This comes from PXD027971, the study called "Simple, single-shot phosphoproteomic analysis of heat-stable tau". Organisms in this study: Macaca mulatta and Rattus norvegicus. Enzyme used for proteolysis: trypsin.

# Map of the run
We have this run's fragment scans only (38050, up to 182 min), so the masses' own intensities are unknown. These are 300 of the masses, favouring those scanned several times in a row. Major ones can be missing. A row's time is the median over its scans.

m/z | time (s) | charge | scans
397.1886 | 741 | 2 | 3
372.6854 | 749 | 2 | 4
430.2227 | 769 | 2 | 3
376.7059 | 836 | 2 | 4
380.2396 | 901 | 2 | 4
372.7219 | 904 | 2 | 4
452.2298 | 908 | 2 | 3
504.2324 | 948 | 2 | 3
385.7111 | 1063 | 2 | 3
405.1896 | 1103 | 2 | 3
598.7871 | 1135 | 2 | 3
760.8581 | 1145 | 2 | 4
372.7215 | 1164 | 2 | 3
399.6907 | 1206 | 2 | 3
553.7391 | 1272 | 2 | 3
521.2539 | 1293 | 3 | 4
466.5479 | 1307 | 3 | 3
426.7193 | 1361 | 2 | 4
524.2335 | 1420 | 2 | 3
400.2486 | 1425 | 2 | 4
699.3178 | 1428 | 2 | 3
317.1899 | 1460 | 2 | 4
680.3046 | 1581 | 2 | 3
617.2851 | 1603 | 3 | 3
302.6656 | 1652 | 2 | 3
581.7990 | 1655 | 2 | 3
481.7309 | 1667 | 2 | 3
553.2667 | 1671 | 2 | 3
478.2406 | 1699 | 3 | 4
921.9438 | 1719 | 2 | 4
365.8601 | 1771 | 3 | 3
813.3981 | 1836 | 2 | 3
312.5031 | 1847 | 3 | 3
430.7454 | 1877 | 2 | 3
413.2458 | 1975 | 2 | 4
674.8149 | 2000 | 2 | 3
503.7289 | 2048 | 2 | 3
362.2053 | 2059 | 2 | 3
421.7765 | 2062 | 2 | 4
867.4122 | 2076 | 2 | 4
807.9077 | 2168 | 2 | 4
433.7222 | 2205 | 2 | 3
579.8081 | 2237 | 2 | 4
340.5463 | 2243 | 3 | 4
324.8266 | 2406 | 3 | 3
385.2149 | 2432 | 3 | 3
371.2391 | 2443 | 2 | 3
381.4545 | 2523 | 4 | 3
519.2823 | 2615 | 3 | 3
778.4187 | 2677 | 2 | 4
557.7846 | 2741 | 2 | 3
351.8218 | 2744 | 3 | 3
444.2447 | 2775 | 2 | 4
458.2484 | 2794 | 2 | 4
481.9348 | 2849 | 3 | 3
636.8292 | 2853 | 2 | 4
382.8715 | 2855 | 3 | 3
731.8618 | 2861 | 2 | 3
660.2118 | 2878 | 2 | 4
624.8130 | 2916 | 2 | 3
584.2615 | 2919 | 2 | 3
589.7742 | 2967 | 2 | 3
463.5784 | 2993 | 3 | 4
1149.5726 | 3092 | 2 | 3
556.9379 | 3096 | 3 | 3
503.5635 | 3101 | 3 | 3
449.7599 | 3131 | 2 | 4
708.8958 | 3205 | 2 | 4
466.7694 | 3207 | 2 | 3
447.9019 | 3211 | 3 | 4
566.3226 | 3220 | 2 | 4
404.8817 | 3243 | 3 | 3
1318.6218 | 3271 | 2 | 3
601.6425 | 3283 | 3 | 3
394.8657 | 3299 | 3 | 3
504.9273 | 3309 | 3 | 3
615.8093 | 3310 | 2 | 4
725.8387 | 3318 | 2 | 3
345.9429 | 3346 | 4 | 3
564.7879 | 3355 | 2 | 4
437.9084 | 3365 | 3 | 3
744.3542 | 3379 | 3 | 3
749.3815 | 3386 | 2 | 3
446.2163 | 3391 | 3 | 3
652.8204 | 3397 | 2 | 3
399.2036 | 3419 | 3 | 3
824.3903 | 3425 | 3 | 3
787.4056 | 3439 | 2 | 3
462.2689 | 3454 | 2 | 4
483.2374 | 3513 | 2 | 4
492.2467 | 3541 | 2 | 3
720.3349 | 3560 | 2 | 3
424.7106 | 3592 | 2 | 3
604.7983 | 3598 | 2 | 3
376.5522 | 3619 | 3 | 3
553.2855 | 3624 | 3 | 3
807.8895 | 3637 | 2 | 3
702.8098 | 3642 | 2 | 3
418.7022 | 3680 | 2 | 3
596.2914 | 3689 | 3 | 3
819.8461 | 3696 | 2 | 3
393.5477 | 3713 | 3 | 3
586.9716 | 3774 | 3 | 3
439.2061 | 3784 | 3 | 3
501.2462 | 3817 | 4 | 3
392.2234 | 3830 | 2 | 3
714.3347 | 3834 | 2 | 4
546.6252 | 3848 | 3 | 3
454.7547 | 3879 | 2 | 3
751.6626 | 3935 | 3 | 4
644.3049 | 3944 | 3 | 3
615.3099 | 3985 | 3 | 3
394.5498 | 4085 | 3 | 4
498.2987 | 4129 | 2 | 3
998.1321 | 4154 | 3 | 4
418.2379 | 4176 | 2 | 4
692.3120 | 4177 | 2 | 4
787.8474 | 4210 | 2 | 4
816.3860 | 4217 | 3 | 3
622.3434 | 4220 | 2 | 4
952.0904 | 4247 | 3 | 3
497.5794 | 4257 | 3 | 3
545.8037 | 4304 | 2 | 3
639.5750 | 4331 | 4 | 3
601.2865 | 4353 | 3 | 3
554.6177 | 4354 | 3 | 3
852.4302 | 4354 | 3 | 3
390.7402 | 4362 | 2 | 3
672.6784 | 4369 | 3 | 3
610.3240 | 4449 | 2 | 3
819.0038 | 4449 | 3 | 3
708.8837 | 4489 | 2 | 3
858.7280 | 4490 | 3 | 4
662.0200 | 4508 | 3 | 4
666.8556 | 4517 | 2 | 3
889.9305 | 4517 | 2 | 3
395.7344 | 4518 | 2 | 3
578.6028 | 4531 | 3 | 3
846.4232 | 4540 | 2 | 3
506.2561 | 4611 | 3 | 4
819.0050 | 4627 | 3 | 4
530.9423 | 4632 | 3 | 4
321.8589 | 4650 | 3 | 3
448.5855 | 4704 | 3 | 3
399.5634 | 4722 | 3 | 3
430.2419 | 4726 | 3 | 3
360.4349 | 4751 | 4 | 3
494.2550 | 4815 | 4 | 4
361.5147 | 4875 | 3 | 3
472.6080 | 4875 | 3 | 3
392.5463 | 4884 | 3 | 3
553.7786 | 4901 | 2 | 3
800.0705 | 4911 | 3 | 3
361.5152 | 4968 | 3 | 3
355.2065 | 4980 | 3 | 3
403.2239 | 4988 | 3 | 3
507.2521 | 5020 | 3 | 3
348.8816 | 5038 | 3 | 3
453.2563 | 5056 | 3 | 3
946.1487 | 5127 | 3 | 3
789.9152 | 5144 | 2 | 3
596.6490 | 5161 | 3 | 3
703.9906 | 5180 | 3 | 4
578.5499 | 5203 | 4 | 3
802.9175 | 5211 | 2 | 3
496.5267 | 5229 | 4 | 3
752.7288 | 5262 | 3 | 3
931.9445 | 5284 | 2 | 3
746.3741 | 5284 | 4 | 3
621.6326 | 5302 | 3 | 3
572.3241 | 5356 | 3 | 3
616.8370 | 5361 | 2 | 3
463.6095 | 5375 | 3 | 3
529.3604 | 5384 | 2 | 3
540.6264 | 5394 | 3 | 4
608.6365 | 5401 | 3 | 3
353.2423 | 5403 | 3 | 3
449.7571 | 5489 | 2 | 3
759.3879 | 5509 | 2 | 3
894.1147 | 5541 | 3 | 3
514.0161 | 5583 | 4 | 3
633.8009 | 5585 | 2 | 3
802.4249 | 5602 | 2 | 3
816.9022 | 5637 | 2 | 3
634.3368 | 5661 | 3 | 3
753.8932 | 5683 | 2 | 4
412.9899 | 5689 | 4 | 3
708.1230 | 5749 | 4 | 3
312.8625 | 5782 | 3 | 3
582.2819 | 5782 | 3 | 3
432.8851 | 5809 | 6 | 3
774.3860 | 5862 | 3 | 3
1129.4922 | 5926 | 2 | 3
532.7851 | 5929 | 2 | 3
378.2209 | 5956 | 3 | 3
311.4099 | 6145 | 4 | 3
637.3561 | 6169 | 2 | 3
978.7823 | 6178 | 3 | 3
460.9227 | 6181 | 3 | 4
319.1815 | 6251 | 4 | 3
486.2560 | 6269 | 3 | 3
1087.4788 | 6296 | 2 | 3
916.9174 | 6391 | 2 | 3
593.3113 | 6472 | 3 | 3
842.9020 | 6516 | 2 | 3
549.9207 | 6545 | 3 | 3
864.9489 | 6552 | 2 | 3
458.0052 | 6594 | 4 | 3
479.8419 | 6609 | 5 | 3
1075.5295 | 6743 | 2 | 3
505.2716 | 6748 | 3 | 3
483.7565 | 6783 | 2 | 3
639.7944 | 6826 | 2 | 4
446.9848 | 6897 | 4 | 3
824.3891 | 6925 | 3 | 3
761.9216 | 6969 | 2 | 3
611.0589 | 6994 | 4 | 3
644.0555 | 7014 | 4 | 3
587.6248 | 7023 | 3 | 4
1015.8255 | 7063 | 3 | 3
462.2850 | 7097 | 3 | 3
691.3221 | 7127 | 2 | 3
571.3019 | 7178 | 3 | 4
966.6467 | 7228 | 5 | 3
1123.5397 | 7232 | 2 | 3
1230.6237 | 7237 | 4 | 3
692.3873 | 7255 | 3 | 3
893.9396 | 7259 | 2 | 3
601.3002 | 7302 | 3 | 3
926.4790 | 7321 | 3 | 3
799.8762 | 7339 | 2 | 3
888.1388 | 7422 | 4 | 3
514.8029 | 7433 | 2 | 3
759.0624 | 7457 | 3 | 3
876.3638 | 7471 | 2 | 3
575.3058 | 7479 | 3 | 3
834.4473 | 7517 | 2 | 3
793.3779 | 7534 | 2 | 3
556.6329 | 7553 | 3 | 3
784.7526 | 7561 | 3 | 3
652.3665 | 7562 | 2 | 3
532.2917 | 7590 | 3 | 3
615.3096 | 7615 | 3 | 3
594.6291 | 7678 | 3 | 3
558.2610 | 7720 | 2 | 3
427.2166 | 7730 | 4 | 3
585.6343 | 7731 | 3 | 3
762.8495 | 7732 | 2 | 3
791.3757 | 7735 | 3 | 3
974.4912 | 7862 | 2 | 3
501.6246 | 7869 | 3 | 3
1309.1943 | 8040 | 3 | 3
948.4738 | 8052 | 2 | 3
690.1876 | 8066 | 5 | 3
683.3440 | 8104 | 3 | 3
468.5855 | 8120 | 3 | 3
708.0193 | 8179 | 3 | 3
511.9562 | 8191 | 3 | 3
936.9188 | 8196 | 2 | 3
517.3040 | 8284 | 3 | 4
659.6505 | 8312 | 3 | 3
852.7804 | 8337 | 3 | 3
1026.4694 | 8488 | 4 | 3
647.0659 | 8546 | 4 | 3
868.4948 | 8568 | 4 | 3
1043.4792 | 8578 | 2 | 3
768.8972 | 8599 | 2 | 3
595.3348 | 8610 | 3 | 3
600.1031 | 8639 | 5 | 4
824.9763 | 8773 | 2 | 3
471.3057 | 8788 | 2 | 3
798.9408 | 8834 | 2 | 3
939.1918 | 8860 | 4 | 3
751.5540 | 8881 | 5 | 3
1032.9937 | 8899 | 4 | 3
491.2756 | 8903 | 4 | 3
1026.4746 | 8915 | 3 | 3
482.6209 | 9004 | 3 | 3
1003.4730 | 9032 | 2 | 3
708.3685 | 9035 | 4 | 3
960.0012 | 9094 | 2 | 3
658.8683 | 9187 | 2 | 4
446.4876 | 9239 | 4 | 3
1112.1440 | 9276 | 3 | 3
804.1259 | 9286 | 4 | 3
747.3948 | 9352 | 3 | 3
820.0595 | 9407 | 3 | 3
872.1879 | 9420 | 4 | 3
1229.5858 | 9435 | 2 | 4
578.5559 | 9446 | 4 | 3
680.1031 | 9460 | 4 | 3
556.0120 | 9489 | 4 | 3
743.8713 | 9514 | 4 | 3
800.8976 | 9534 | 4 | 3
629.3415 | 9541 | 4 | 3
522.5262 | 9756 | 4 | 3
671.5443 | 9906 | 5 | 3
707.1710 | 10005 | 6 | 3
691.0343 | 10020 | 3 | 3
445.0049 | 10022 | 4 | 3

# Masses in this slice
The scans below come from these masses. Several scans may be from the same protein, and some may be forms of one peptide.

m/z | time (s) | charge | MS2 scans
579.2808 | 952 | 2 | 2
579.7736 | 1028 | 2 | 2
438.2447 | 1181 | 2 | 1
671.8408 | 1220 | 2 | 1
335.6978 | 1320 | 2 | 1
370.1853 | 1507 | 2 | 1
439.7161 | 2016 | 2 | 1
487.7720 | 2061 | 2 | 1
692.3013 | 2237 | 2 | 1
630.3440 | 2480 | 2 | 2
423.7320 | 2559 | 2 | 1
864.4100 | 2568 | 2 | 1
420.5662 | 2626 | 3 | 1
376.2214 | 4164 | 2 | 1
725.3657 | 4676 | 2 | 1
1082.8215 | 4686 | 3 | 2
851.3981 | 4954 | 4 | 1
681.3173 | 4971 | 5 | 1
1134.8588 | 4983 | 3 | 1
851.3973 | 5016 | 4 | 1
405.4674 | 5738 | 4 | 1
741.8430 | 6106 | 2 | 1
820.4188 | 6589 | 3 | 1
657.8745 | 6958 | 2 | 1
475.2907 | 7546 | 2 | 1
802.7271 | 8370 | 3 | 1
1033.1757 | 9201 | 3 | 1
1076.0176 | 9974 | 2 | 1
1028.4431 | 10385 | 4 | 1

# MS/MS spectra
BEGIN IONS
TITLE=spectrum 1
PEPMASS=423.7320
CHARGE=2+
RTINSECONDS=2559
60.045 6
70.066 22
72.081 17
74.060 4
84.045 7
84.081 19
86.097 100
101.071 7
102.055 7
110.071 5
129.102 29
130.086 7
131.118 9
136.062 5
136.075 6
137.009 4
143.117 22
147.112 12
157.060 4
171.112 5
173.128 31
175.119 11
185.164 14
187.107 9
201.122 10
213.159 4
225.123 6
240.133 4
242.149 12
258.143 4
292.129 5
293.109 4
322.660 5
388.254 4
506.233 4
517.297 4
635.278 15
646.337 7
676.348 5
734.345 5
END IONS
Peptide candidates:
1) TVEELQK | 0.99
Ions assigned: 147.112 is y1, 388.254 is y3, 517.297 is y4, 646.337 is y5, 201.122 is b2, 129.102 is y1-H2O, 130.086 is y1-NH3, 258.143 is y2-NH3, 74.060 is a1, 173.128 is a2, 242.149 is LQ internal, 72.081 is immonium V, 84.045 is immonium E-H2O, 84.081 is immonium K-NH3, 86.097 is immonium L/I, 101.071 is immonium Q, 102.055 is immonium E

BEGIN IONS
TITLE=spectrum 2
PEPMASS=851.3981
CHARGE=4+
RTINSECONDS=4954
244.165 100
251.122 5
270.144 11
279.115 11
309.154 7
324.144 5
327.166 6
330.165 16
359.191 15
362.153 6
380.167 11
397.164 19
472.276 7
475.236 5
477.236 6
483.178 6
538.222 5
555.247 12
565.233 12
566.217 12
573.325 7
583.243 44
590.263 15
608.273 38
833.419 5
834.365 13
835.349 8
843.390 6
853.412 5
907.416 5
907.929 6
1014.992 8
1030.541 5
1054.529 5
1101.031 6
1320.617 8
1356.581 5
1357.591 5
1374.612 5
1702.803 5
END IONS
Peptide candidates:
1) TNSDSALHQSTMTPTQPESFTSGSQDVHQKR | 0.60
Ions assigned: 1054.529 is y9, 1702.803 is y15, 1014.992 is y18 2+, 1374.612 is b13, 843.390 is y15-NH3 2+, 907.416 is y16-NH3 2+, 1356.581 is b13-H2O, 1357.591 is b13-NH3

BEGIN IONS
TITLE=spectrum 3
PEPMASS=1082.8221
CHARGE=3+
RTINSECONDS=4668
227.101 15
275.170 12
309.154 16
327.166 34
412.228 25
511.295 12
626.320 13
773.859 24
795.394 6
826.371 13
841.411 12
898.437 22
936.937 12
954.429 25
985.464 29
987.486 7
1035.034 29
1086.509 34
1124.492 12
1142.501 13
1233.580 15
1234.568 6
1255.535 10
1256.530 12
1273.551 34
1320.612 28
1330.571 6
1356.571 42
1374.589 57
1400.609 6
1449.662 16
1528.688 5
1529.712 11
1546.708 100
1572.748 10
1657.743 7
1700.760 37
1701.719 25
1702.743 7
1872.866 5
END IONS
Peptide candidates:
1) TNSDSALHQSTMTPTQPESFTSGSQDVHQK | 0.99
Ions assigned: 275.170 is y2, 412.228 is y3, 511.295 is y4, 626.320 is y5, 841.411 is y7, 898.437 is y8, 985.464 is y9, 1086.509 is y10, 1233.580 is y11, 1320.612 is y12, 1449.662 is y13, 1546.708 is y14, 773.859 is y14 2+, 1872.866 is y17, 936.937 is y17 2+, 826.371 is b8, 954.429 is b9, 1142.501 is b11, 1273.551 is b12, 1374.589 is b13, 1700.760 is b16, 1528.688 is y14-H2O, 1657.743 is y15-NH3, 1124.492 is b11-H2O, 1255.535 is b12-H2O, 1256.530 is b12-NH3, 1356.571 is b13-H2O, 227.101 is PE internal, 309.154 is PTQ-H2O internal, 327.166 is PTQ internal

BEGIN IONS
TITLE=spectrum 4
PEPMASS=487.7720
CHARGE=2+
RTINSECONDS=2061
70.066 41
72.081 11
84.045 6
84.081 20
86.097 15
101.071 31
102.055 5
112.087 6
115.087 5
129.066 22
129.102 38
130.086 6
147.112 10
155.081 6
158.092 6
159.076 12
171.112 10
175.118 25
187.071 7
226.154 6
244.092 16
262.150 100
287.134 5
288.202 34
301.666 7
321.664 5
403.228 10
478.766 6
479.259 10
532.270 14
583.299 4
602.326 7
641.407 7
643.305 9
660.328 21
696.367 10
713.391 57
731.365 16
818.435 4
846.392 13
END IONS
Peptide candidates:
1) RTLQVDSR | 0.90
Ions assigned: 175.118 is y1, 262.150 is y2, 818.435 is y7, 713.391 is b6, 158.092 is y1-NH3, 696.367 is b6-NH3, 478.766 is parent-H2O 2+, 479.259 is parent-NH3 2+, 72.081 is immonium V, 84.045 is immonium Q-NH3, 86.097 is immonium L/I, 101.071 is immonium Q, 112.087 is immonium R-NH3
Probably co-isolated: GADAQEDLR/2 at m/z 487.73, with 129.066 is b2, 244.092 is b3, 288.202 is y2, 403.228 is y3, 532.270 is y4, 660.328 is y5, 731.365 is y6, 846.392 is y7

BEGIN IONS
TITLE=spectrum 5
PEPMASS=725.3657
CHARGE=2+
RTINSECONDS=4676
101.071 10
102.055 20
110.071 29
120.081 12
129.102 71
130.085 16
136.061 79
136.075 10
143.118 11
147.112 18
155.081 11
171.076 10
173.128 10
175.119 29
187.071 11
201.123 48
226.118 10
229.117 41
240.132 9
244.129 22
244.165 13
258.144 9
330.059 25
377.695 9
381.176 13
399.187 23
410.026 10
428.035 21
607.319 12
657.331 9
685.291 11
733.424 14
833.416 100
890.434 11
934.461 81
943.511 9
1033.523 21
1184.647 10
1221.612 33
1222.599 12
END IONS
Peptide candidates:
1) VESTVTPESTIMR | 0.99
Ions assigned: 175.119 is y1, 607.319 is y5, 833.416 is y7, 934.461 is y8, 1033.523 is y9, 1221.612 is y11, 229.117 is b2, 399.187 is b4-H2O, 201.123 is a2, 102.055 is immonium E

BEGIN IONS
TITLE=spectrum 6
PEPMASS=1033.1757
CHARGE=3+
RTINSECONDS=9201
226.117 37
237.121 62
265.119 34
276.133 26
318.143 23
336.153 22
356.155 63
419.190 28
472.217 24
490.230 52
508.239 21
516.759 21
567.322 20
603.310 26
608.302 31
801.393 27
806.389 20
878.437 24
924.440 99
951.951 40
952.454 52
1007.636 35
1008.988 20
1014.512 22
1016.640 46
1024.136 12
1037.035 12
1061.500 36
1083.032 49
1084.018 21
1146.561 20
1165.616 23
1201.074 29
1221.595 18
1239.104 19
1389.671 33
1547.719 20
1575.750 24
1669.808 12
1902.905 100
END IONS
Peptide candidates:
1) TYATALGQGAFLPTEWSLQHPETQIHAE picked at isotope +1 | 0.90
Ions assigned: 356.155 is y3, 924.440 is y8, 1061.500 is y9, 1389.671 is y12, 1575.750 is y13, 1902.905 is y16, 951.951 is y16 2+, 265.119 is b2, 336.153 is b3, 508.239 is b5, 226.117 is y4-H2O 2+, 1201.074 is y21-H2O 2+, 318.143 is b3-H2O, 419.190 is b4-H2O, 490.230 is b5-H2O, 603.310 is b6-H2O, 237.121 is a2, 276.133 is GAF internal, 952.454 is y16 2+ 13C

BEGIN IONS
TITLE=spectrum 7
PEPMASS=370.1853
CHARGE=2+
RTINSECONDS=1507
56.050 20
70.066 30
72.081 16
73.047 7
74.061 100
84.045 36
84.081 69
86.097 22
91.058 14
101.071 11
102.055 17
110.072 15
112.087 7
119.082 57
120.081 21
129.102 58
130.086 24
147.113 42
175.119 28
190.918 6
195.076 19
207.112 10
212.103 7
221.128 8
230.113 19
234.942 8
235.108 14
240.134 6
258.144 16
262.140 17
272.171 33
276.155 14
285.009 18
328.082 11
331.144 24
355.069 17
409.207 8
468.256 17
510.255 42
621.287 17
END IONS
Peptide candidates:
1) TGASFQ[+0.9840]K | 0.95
Ions assigned: 147.113 is y1, 276.155 is y2, 510.255 is y4, 230.113 is b3, 129.102 is y1-H2O, 130.086 is y1-NH3, 258.144 is y2-H2O, 621.287 is y6-NH3, 212.103 is b3-H2O, 74.061 is a1, 84.081 is immonium K-NH3, 120.081 is immonium F

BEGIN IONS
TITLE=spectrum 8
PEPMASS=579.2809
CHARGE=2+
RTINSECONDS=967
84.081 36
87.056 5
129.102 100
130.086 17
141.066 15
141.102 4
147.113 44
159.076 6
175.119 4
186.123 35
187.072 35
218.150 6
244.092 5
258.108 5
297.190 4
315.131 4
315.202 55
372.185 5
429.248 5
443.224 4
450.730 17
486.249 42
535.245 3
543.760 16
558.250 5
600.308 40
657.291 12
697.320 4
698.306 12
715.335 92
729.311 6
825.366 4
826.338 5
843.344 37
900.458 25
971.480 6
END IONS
Peptide candidates:
1) ADAGKDGNNPAK | 0.99
Ions assigned: 147.113 is y1, 218.150 is y2, 315.202 is y3, 429.248 is y4, 600.308 is y6, 715.335 is y7, 900.458 is y9, 450.730 is y9 2+, 971.480 is y10, 486.249 is y10 2+, 543.760 is y11 2+, 187.072 is b2, 258.108 is b3, 315.131 is b4, 443.224 is b5, 558.250 is b6, 729.311 is b8, 129.102 is y1-H2O, 130.086 is y1-NH3, 297.190 is y3-H2O, 697.320 is y7-H2O, 698.306 is y7-NH3, 535.245 is y11-NH3 2+, 826.338 is b9-NH3, 159.076 is a2, 186.123 is GK internal, 244.092 is DAG internal, 372.185 is DAGK internal, 84.081 is immonium K-NH3, 87.056 is immonium N

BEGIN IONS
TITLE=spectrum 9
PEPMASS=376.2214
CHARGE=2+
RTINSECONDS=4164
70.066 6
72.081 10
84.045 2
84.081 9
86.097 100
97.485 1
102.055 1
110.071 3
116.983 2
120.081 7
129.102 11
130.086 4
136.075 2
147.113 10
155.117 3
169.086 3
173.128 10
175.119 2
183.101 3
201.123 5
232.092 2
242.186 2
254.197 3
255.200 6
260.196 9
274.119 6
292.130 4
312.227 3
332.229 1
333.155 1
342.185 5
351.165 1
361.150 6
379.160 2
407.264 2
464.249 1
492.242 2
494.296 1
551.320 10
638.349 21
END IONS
Peptide candidates:
1) LSGSFLK | 0.99
Ions assigned: 147.113 is y1, 260.196 is y2, 407.264 is y3, 494.296 is y4, 551.320 is y5, 638.349 is y6, 201.123 is b2, 492.242 is b5, 129.102 is y1-H2O, 130.086 is y1-NH3, 242.186 is y2-H2O, 173.128 is a2, 464.249 is a5, 232.092 is SGS internal, 274.119 is GSF-H2O internal, 292.130 is GSF internal, 379.160 is SGSF internal, 84.081 is immonium K-NH3, 86.097 is immonium L/I, 120.081 is immonium F

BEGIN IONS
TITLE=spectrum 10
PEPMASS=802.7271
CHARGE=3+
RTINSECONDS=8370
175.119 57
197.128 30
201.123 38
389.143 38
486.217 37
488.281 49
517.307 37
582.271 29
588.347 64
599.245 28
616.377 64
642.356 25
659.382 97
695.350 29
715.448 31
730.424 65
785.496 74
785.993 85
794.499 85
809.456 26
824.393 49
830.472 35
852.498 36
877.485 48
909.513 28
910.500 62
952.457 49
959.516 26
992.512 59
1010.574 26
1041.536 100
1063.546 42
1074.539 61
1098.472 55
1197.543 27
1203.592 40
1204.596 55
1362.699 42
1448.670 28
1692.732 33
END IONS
Peptide candidates:
1) EVSWDVAEQPTTADFAAATLQR | 0.90
Ions assigned: 175.119 is y1, 517.307 is y4, 588.347 is y5, 659.382 is y6, 730.424 is y7, 877.485 is y8, 992.512 is y9, 1063.546 is y10, 1362.699 is y13, 642.356 is y6-NH3, 599.245 is b5-H2O, 201.123 is a2, 389.143 is SWD internal, 486.217 is PTTAD internal

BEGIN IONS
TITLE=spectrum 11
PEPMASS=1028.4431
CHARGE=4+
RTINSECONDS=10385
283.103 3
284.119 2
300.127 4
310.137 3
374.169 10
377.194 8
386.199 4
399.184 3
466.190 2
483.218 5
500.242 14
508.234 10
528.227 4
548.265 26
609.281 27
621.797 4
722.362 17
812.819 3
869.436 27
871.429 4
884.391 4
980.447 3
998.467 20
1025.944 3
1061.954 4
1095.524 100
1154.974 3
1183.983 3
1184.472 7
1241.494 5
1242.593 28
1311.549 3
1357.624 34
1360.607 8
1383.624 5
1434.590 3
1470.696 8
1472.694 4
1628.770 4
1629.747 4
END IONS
Peptide candidates: unknown

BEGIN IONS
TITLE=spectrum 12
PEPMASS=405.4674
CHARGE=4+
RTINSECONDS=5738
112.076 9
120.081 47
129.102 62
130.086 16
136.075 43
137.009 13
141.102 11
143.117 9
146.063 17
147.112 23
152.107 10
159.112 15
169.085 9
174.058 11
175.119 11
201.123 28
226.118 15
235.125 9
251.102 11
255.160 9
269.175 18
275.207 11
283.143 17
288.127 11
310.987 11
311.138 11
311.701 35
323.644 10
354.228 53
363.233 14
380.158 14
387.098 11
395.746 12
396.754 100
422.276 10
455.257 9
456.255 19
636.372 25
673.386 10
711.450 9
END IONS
Peptide candidates:
1) FYSVNVDYDKLKK | 0.90
Ions assigned: 147.112 is y1, 275.207 is y2, 455.257 is y7 2+, 311.138 is b2, 129.102 is y1-H2O, 130.086 is y1-NH3, 380.158 is b3-H2O, 283.143 is a2, 120.081 is immonium F, 136.075 is immonium Y

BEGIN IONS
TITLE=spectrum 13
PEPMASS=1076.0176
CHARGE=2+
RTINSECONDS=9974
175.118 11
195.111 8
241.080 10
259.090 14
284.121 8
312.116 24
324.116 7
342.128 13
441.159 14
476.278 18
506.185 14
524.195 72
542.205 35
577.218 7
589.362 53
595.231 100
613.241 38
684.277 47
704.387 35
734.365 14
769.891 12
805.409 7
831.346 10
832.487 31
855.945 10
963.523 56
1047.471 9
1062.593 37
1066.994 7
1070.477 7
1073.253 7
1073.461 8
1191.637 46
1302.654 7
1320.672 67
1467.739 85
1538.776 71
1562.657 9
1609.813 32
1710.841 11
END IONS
Peptide candidates:
1) [-17.0265]-QAEETAAFEEVMKDLSLTR | 0.99
Ions assigned: 175.118 is y1, 476.278 is y4, 589.362 is y5, 704.387 is y6, 832.487 is y7, 963.523 is y8, 1062.593 is y9, 1191.637 is y10, 1320.672 is y11, 1467.739 is y12, 1538.776 is y13, 769.891 is y13 2+, 1609.813 is y14, 805.409 is y14 2+, 312.116 is b3, 441.159 is b4, 542.205 is b5, 613.241 is b6, 684.277 is b7, 831.346 is b8, 1562.657 is b14, 1302.654 is y11-H2O, 524.195 is b5-H2O, 595.231 is b6-H2O, 284.121 is a3, 1066.994 is parent-H2O 2+, 241.080 is EE-H2O internal, 259.090 is EE internal

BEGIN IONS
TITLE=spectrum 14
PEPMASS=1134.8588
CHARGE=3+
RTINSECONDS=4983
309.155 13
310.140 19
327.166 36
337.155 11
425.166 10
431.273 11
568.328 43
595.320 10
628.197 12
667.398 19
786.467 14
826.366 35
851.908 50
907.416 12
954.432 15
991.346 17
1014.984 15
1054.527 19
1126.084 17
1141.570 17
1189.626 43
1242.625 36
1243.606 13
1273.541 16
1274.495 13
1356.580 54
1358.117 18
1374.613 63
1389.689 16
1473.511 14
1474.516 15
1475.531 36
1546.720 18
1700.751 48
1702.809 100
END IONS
Against scan 3, the neutral mass is about 156.11 Da heavier. Shared peaks include scan 3's b8, b9, b12, b13 and b16. Moved by the same mass: scan 3's y2 to 431.273 (y3 here), y3 to 568.328 (y4 here), y4 to 667.398 (y5 here), y8 to 1054.527 (y9 here), y9 to 1141.570 (y10 here).
Peptide candidates:
1) TNSDSALHQSTMTPTQPESFTSGSQDVHQKR | 0.90
Ions assigned: 431.273 is y3, 568.328 is y4, 667.398 is y5, 1054.527 is y9, 1141.570 is y10, 1242.625 is y11, 1389.689 is y12, 1702.809 is y15, 851.908 is y15 2+, 1014.984 is y18 2+, 826.366 is b8, 954.432 is b9, 1273.541 is b12, 1374.613 is b13, 1700.751 is b16, 907.416 is y16-NH3 2+, 1356.580 is b13-H2O, 309.155 is PTQ-H2O internal, 327.166 is PTQ internal

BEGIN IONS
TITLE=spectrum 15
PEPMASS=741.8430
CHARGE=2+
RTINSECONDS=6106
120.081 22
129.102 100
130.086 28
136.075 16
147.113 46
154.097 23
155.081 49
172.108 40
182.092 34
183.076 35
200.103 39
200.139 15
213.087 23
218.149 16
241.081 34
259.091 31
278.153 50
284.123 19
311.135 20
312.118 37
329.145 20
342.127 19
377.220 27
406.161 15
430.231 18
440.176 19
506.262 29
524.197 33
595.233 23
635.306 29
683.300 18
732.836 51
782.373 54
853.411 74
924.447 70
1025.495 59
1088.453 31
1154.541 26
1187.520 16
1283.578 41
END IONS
Peptide candidates:
1) QAEETAAFEEVMK | 0.99
Ions assigned: 147.113 is y1, 278.153 is y2, 377.220 is y3, 506.262 is y4, 635.306 is y5, 782.373 is y6, 853.411 is y7, 924.447 is y8, 1025.495 is y9, 1154.541 is y10, 1283.578 is y11, 200.103 is b2, 329.145 is b3, 129.102 is y1-H2O, 130.086 is y1-NH3, 182.092 is b2-H2O, 183.076 is b2-NH3, 311.135 is b3-H2O, 312.118 is b3-NH3, 440.176 is b4-H2O, 683.300 is b7-H2O, 1088.453 is b10-H2O, 1187.520 is b11-H2O, 172.108 is a2, 732.836 is parent-H2O 2+, 241.081 is EE-H2O internal, 259.091 is EE internal, 406.161 is FEE internal, 120.081 is immonium F

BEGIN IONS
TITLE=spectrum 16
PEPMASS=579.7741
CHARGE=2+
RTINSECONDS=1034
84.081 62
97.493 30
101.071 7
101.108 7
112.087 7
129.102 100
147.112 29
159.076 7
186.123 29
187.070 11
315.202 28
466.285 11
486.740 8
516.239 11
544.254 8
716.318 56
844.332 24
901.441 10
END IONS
Peptide candidates:
1) ADAGKDGNN[+0.9840]PAK | 0.50
2) ADAGKDGN[+0.9840]NPAK | 0.45
Ions assigned for the leading candidate: 147.112 is y1, 315.202 is y3, 716.318 is y7, 901.441 is y9, 486.740 is y10 2+, 544.254 is y11 2+, 187.070 is b2, 844.332 is b9, 129.102 is y1-H2O, 159.076 is a2, 186.123 is GK internal, 84.081 is immonium K-NH3, 101.108 is immonium K

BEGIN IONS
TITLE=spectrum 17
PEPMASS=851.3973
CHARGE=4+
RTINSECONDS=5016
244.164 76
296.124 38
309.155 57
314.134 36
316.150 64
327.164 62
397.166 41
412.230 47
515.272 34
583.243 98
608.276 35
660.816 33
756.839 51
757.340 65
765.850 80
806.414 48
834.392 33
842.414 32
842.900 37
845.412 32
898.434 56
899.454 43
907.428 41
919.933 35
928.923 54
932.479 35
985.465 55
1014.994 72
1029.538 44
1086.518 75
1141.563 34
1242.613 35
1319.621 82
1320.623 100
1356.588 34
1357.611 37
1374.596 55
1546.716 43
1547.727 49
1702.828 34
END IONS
Against scan 3, the neutral mass is about 156.12 Da heavier. Recurring here: scan 3's y3, y8, y9, y10, y12 and y14.
Peptide candidates:
1) RTNSDSALHQSTMTPTQPESFTSGSQDVHQK | 0.90
Ions assigned: 412.230 is y3, 898.434 is y8, 985.465 is y9, 1086.518 is y10, 1320.623 is y12, 660.816 is y12 2+, 1546.716 is y14, 845.412 is b8, 765.850 is b14 2+, 928.923 is b17 2+, 756.839 is b14-H2O 2+, 757.340 is b14-NH3 2+, 919.933 is b17-H2O 2+, 296.124 is PES-H2O internal, 309.155 is PTQ-H2O internal, 314.134 is PES internal, 327.164 is PTQ internal, 1547.727 is y14 13C

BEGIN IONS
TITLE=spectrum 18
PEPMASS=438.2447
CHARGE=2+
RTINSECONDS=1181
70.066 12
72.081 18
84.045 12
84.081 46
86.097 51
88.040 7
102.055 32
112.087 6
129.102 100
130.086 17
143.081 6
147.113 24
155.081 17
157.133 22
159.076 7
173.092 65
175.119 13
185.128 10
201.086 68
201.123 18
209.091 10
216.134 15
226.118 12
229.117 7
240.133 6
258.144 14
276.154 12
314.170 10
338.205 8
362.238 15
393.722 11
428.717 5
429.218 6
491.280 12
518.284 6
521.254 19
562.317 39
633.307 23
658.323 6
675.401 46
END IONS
Peptide candidates:
1) AEIASKEK | 0.99
Ions assigned: 147.113 is y1, 276.154 is y2, 491.280 is y4, 562.317 is y5, 675.401 is y6, 338.205 is y6 2+, 201.086 is b2, 314.170 is b3, 129.102 is y1-H2O, 130.086 is y1-NH3, 258.144 is y2-H2O, 393.722 is y7-H2O 2+, 173.092 is a2, 157.133 is IA-CO internal, 159.076 is AS internal, 185.128 is IA internal, 216.134 is SK internal, 84.045 is immonium E-H2O, 84.081 is immonium K-NH3, 86.097 is immonium L/I, 102.055 is immonium E

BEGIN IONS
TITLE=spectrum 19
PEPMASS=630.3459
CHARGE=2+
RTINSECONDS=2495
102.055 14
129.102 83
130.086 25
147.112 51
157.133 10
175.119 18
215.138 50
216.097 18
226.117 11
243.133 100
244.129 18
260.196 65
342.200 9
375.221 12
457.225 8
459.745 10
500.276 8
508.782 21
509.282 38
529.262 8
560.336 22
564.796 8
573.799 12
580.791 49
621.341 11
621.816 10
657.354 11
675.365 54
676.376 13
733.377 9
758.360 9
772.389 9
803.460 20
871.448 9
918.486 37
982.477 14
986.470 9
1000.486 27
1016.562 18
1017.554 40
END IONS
Peptide candidates:
1) IEVDKN[+0.9840]GKDIK | 0.50
2) IEVDKN[+0.9840]GKDLK | 0.50
Ions assigned for the leading candidate: 147.112 is y1, 260.196 is y2, 375.221 is y3, 560.336 is y5, 675.365 is y6, 803.460 is y7, 918.486 is y8, 459.745 is y8 2+, 1017.554 is y9, 509.282 is y9 2+, 573.799 is y10 2+, 243.133 is b2, 342.200 is b3, 457.225 is b4, 1000.486 is b9, 129.102 is y1-H2O, 130.086 is y1-NH3, 657.354 is y6-H2O, 500.276 is y9-H2O 2+, 564.796 is y10-H2O 2+, 982.477 is b9-H2O, 215.138 is a2, 621.341 is parent-H2O 2+, 244.129 is DK internal, 102.055 is immonium E

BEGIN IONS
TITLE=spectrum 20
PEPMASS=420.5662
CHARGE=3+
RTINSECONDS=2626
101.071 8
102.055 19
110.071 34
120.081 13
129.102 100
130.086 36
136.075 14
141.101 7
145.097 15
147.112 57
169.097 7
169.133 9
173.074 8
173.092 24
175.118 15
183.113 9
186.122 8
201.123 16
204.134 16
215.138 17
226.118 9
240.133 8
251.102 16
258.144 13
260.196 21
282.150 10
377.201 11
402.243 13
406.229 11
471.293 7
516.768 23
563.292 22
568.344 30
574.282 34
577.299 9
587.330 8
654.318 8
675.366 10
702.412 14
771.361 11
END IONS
Peptide candidates:
1) IEVDKN[+0.9840]GKDIK | 0.35
2) IEVDKN[+0.9840]GKDLK | 0.35
Ions assigned for the leading candidate: 147.112 is y1, 260.196 is y2, 675.366 is y6, 129.102 is y1-H2O, 130.086 is y1-NH3, 215.138 is a2, 102.055 is immonium E

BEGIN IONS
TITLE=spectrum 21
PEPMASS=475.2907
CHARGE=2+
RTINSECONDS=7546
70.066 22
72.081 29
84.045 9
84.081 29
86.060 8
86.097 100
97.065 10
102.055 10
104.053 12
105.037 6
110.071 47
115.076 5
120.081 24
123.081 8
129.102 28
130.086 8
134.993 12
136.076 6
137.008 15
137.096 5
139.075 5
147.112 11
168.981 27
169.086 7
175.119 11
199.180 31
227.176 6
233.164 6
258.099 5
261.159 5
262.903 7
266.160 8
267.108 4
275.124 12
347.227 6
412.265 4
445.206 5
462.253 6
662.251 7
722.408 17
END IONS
Peptide candidates:
1) LIFIDSIK picked at isotope +1 | 0.70
Ions assigned: 147.112 is y1, 347.227 is y3, 462.253 is y4, 722.408 is y6, 227.176 is b2, 129.102 is y1-H2O, 130.086 is y1-NH3, 199.180 is a2, 84.081 is immonium K-NH3, 86.097 is immonium L/I, 120.081 is immonium F

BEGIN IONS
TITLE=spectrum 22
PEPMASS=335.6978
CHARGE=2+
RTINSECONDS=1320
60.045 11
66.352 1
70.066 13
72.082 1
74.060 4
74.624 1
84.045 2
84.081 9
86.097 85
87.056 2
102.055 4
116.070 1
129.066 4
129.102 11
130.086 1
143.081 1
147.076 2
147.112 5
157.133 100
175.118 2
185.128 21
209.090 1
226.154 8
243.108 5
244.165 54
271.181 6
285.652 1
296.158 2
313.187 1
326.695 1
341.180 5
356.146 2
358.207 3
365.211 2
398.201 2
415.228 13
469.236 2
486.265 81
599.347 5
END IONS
Peptide candidates:
1) ALAGNPK | 0.99
Ions assigned: 147.112 is y1, 244.165 is y2, 358.207 is y3, 415.228 is y4, 486.265 is y5, 599.347 is y6, 185.128 is b2, 313.187 is b4, 129.102 is y1-H2O, 130.086 is y1-NH3, 226.154 is y2-H2O, 341.180 is y3-NH3, 398.201 is y4-NH3, 469.236 is y5-NH3, 157.133 is a2, 326.695 is parent-H2O 2+, 129.066 is AG internal, 243.108 is AGN internal, 70.066 is immonium P, 84.081 is immonium K-NH3, 86.097 is immonium L/I, 87.056 is immonium N

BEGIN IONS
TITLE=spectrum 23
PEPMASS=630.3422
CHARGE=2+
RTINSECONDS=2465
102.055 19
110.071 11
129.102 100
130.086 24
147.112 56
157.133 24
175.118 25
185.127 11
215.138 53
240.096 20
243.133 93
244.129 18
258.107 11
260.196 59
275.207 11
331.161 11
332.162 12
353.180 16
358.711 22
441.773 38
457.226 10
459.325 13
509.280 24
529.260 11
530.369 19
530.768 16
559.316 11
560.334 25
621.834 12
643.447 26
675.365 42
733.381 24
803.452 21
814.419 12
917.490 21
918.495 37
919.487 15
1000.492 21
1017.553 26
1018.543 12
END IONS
Peptide candidates:
1) IEVDKN[+0.9840]GKDIK | 0.50
2) IEVDKN[+0.9840]GKDLK | 0.50
Ions assigned for the leading candidate: 147.112 is y1, 260.196 is y2, 560.334 is y5, 675.365 is y6, 803.452 is y7, 1017.553 is y9, 509.280 is y9 2+, 243.133 is b2, 457.226 is b4, 1000.492 is b9, 129.102 is y1-H2O, 130.086 is y1-NH3, 215.138 is a2, 621.834 is parent-NH3 2+, 244.129 is DK internal, 102.055 is immonium E

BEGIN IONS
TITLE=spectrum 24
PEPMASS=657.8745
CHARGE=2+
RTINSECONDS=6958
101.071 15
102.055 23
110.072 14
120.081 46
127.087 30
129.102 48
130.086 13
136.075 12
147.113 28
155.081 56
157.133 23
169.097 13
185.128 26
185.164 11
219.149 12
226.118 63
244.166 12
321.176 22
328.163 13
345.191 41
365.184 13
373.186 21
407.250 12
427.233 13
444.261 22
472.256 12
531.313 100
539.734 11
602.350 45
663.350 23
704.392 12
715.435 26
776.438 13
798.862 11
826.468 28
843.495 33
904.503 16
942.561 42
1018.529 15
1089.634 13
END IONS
Peptide candidates:
1) GPAFVQLAPLSSK | 0.99
Ions assigned: 147.113 is y1, 321.176 is y3, 531.313 is y5, 602.350 is y6, 715.435 is y7, 843.495 is y8, 942.561 is y9, 1089.634 is y10, 155.081 is b2, 226.118 is b3, 373.186 is b4, 472.256 is b5, 129.102 is y1-H2O, 130.086 is y1-NH3, 826.468 is y8-NH3, 127.087 is a2, 345.191 is a4, 444.261 is a5, 157.133 is LA-CO internal, 169.097 is PA internal, 185.128 is LA internal, 101.071 is immonium Q, 120.081 is immonium F

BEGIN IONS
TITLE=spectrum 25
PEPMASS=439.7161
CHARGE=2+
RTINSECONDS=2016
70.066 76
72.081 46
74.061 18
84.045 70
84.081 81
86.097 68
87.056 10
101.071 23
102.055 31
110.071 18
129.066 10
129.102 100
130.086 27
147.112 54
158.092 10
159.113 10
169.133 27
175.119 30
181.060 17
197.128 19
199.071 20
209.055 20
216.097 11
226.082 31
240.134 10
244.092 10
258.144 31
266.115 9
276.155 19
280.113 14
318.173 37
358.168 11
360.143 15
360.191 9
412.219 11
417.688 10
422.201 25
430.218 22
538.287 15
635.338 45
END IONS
Peptide candidates:
1) ENPVYEK | 0.65
Ions assigned: 147.112 is y1, 276.155 is y2, 538.287 is y4, 635.338 is y5, 318.173 is y5 2+, 244.092 is b2, 129.102 is y1-H2O, 130.086 is y1-NH3, 258.144 is y2-H2O, 226.082 is b2-H2O, 422.201 is b4-H2O, 102.055 is a1, 216.097 is a2, 169.133 is PV-CO internal, 197.128 is PV internal, 360.191 is PVY internal, 70.066 is immonium P, 72.081 is immonium V, 84.045 is immonium E-H2O, 84.081 is immonium K-NH3, 87.056 is immonium N

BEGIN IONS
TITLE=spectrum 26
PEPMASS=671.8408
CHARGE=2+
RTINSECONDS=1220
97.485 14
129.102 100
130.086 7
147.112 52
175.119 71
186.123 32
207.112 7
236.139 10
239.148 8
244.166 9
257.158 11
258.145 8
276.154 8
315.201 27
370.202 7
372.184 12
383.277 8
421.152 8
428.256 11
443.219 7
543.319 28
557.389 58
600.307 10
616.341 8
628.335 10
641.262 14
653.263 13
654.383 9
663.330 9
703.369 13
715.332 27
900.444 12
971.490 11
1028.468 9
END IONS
Relative to scan 8, the neutral mass is about 185.12 Da heavier. Recurring here: that scan's y1, y3, y6, y7, y9 and y10. Moved by the same mass: that scan's b2 to 372.184 (b4 here), b3 to 443.219 (b5 here), b5 to 628.335 (b7 here).
Peptide candidates:
1) GKADAGKDGNNPAK | 0.99
Ions assigned: 147.112 is y1, 315.201 is y3, 600.307 is y6, 715.332 is y7, 900.444 is y9, 971.490 is y10, 186.123 is b2, 257.158 is b3, 372.184 is b4, 443.219 is b5, 628.335 is b7, 1028.468 is b11, 129.102 is y1-H2O, 130.086 is y1-NH3, 239.148 is b3-H2O, 663.330 is parent-NH3 2+

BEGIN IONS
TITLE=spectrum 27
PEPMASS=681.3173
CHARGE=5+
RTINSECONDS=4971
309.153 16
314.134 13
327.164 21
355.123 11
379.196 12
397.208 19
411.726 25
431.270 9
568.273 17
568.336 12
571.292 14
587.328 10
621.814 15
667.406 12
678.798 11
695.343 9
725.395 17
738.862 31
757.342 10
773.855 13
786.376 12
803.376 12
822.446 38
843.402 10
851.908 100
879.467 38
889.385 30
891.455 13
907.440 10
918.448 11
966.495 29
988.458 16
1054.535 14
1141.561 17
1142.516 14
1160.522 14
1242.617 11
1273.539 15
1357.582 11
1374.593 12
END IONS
The same neutral mass as scan 14, in a different charge state and at about the same time. Shared peaks include scan 14's b13, y3, y4, y5, y9, y10, y11 and y15 2+.
Peptide candidates:
1) TNSDSALHQSTMTPTQPESFTSGSQDVHQKR | 0.90
Ions assigned: 431.270 is y3, 568.336 is y4, 667.406 is y5, 1054.535 is y9, 1141.561 is y10, 571.292 is y10 2+, 1242.617 is y11, 621.814 is y11 2+, 695.343 is y12 2+, 738.862 is y13 2+, 803.376 is y14 2+, 851.908 is y15 2+, 568.273 is y15 3+, 1142.516 is b11, 1273.539 is b12, 1374.593 is b13, 843.402 is y15-NH3 2+, 907.440 is y16-NH3 2+, 1357.582 is b13-NH3, 678.798 is b13-H2O 2+, 309.153 is PTQ-H2O internal, 314.134 is PES internal, 327.164 is PTQ internal

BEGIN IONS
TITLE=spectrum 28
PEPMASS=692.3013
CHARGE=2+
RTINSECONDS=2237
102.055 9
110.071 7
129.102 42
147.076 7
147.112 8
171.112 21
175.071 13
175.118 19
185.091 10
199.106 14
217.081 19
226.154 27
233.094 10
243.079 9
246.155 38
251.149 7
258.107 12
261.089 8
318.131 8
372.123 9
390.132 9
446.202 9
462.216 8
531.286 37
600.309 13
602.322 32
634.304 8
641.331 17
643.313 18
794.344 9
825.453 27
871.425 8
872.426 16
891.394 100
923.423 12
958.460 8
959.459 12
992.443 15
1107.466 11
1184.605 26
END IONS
Peptide candidates:
1) SSTDTPSNTMDAR picked at isotope +1 | 0.99
Ions assigned: 175.118 is y1, 246.155 is y2, 794.344 is y7, 891.394 is y8, 446.202 is y8 2+, 992.443 is y9, 1107.466 is y10, 175.071 is b2, 258.107 is b3-H2O, 147.076 is a2, 318.131 is TDT internal

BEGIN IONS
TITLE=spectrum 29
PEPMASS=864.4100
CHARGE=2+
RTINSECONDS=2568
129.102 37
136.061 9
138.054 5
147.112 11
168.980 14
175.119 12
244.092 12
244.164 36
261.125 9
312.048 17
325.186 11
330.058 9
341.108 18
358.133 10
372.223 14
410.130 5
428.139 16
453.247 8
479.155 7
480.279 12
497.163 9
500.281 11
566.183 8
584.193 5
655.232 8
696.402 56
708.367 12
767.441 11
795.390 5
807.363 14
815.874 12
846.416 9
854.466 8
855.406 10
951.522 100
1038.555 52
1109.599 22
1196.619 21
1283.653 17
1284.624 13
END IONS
Peptide candidates:
1) QDNSSSASPSAPVQGAPK | 0.99
Ions assigned: 147.112 is y1, 244.164 is y2, 372.223 is y4, 500.281 is y5, 696.402 is y7, 767.441 is y8, 854.466 is y9, 951.522 is y10, 1038.555 is y11, 1109.599 is y12, 1196.619 is y13, 1283.653 is y14, 244.092 is b2, 358.133 is b3, 129.102 is y1-H2O, 341.108 is b3-NH3, 428.139 is b4-NH3, 855.406 is parent-H2O 2+, 325.186 is PVQ internal, 453.247 is PVQGA internal

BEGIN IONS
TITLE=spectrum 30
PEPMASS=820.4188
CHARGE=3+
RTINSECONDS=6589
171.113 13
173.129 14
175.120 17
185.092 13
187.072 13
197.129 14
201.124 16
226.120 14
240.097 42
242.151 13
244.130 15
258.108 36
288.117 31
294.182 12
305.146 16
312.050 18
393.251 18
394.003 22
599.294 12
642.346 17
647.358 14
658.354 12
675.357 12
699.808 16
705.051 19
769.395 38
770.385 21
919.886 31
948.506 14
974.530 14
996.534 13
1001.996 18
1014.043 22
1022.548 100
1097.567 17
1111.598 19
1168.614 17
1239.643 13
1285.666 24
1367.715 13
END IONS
Peptide candidates:
1) SAEQPPVVGQVQAATNIGLNNSHK | 0.90
Ions assigned: 599.294 is y5, 769.395 is y7, 996.534 is y9, 1097.567 is y10, 1168.614 is y11, 1239.643 is y12, 1367.715 is y13, 1022.548 is y20 2+, 288.117 is b3, 675.357 is y13-H2O 2+, 1014.043 is y20-NH3 2+, 226.120 is AAT-H2O internal, 244.130 is AAT internal, 294.182 is PPV internal, 393.251 is PPVV internal

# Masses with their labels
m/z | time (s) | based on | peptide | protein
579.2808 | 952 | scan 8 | ADAGKDGNNPAK | HMGN4
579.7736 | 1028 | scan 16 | ADAGKDGNN[+0.9840]PAK (site uncertain) | HMGN4
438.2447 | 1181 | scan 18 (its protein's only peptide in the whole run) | AEIASKEK | Ik (rests on one peptide)
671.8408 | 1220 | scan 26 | GKADAGKDGNNPAK | HMGN4
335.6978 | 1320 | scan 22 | ALAGNPK | SH3BGRL3
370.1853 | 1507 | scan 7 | TGASFQ[+0.9840]K | SCAMP3
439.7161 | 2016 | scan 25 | ENPVYEK (uncertain) | RPL5, if the peptide is right
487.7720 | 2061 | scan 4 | RTLQVDSR | Bsn
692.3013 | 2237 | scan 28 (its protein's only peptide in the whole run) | SSTDTPSNTMDAR picked at isotope +1 | COBL (rests on one peptide)
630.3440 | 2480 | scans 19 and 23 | IEVDKN[+0.9840]GKDIK (I or L uncertain) | VCAN
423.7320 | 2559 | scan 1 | TVEELQK | AKAP9
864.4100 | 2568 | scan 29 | QDNSSSASPSAPVQGAPK | WASHC1
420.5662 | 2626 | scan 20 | IEVDKN[+0.9840]GKDIK (only a guess) | VCAN, if the peptide is right
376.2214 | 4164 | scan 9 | LSGSFLK | PDYN
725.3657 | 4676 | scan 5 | VESTVTPESTIMR | AKAP9
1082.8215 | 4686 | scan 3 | TNSDSALHQSTMTPTQPESFTSGSQDVHQK | CRTC1
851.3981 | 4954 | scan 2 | TNSDSALHQSTMTPTQPESFTSGSQDVHQKR (uncertain) | CRTC1, if the peptide is right
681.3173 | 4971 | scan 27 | TNSDSALHQSTMTPTQPESFTSGSQDVHQKR | CRTC1
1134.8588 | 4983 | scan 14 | TNSDSALHQSTMTPTQPESFTSGSQDVHQKR | CRTC1
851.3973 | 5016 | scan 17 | RTNSDSALHQSTMTPTQPESFTSGSQDVHQK | CRTC1
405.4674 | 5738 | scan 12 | FYSVNVDYDKLKK | NDUFA4
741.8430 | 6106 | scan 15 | QAEETAAFEEVMK | CRTC1
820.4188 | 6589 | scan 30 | SAEQPPVVGQVQAATNIGLNNSHK | ARHGAP32
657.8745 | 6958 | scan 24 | GPAFVQLAPLSSK | HCFC1
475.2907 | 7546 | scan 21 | LIFIDSIK picked at isotope +1 (uncertain) | AKAP9, if the peptide is right
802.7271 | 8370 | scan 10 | EVSWDVAEQPTTADFAAATLQR | ARHGAP32
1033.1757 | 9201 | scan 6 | TYATALGQGAFLPTEWSLQHPETQIHAE picked at isotope +1 | ARHGAP32
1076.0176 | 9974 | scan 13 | [-17.0265]-QAEETAAFEEVMKDLSLTR | CRTC1
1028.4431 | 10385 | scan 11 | no label | -

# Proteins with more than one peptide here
- Scans 1 and 5: 2 peptides of A-kinase anchoring protein 9 (AKAP9, A0A5F8A9L8). These scans cover residues 170-182 and 497-503 of its 4049 residues. Scan 21 may belong here too.
- Scans 3, 13, 14, 15, 17 and 27: 5 peptides of CREB-regulated transcription coactivator 1 isoform 1 (CRTC1, I2CTY8). These scans cover residues 21-39 and 148-179 of its 634 residues. Scan 2 may belong here too.
- Scans 6, 10 and 30: 3 peptides of Rho GTPase-activating protein 32 (ARHGAP32, A0A5F8AFZ7). These scans cover residues 1326-1347, 1363-1386 and 2109-2136 of its 2136 residues.
- Scans 8, 16 and 26: 2 peptides of High mobility group nucleosomal binding domain 4 (HMGN4, F7B025). These scans cover residues 58-71 of its 90 residues.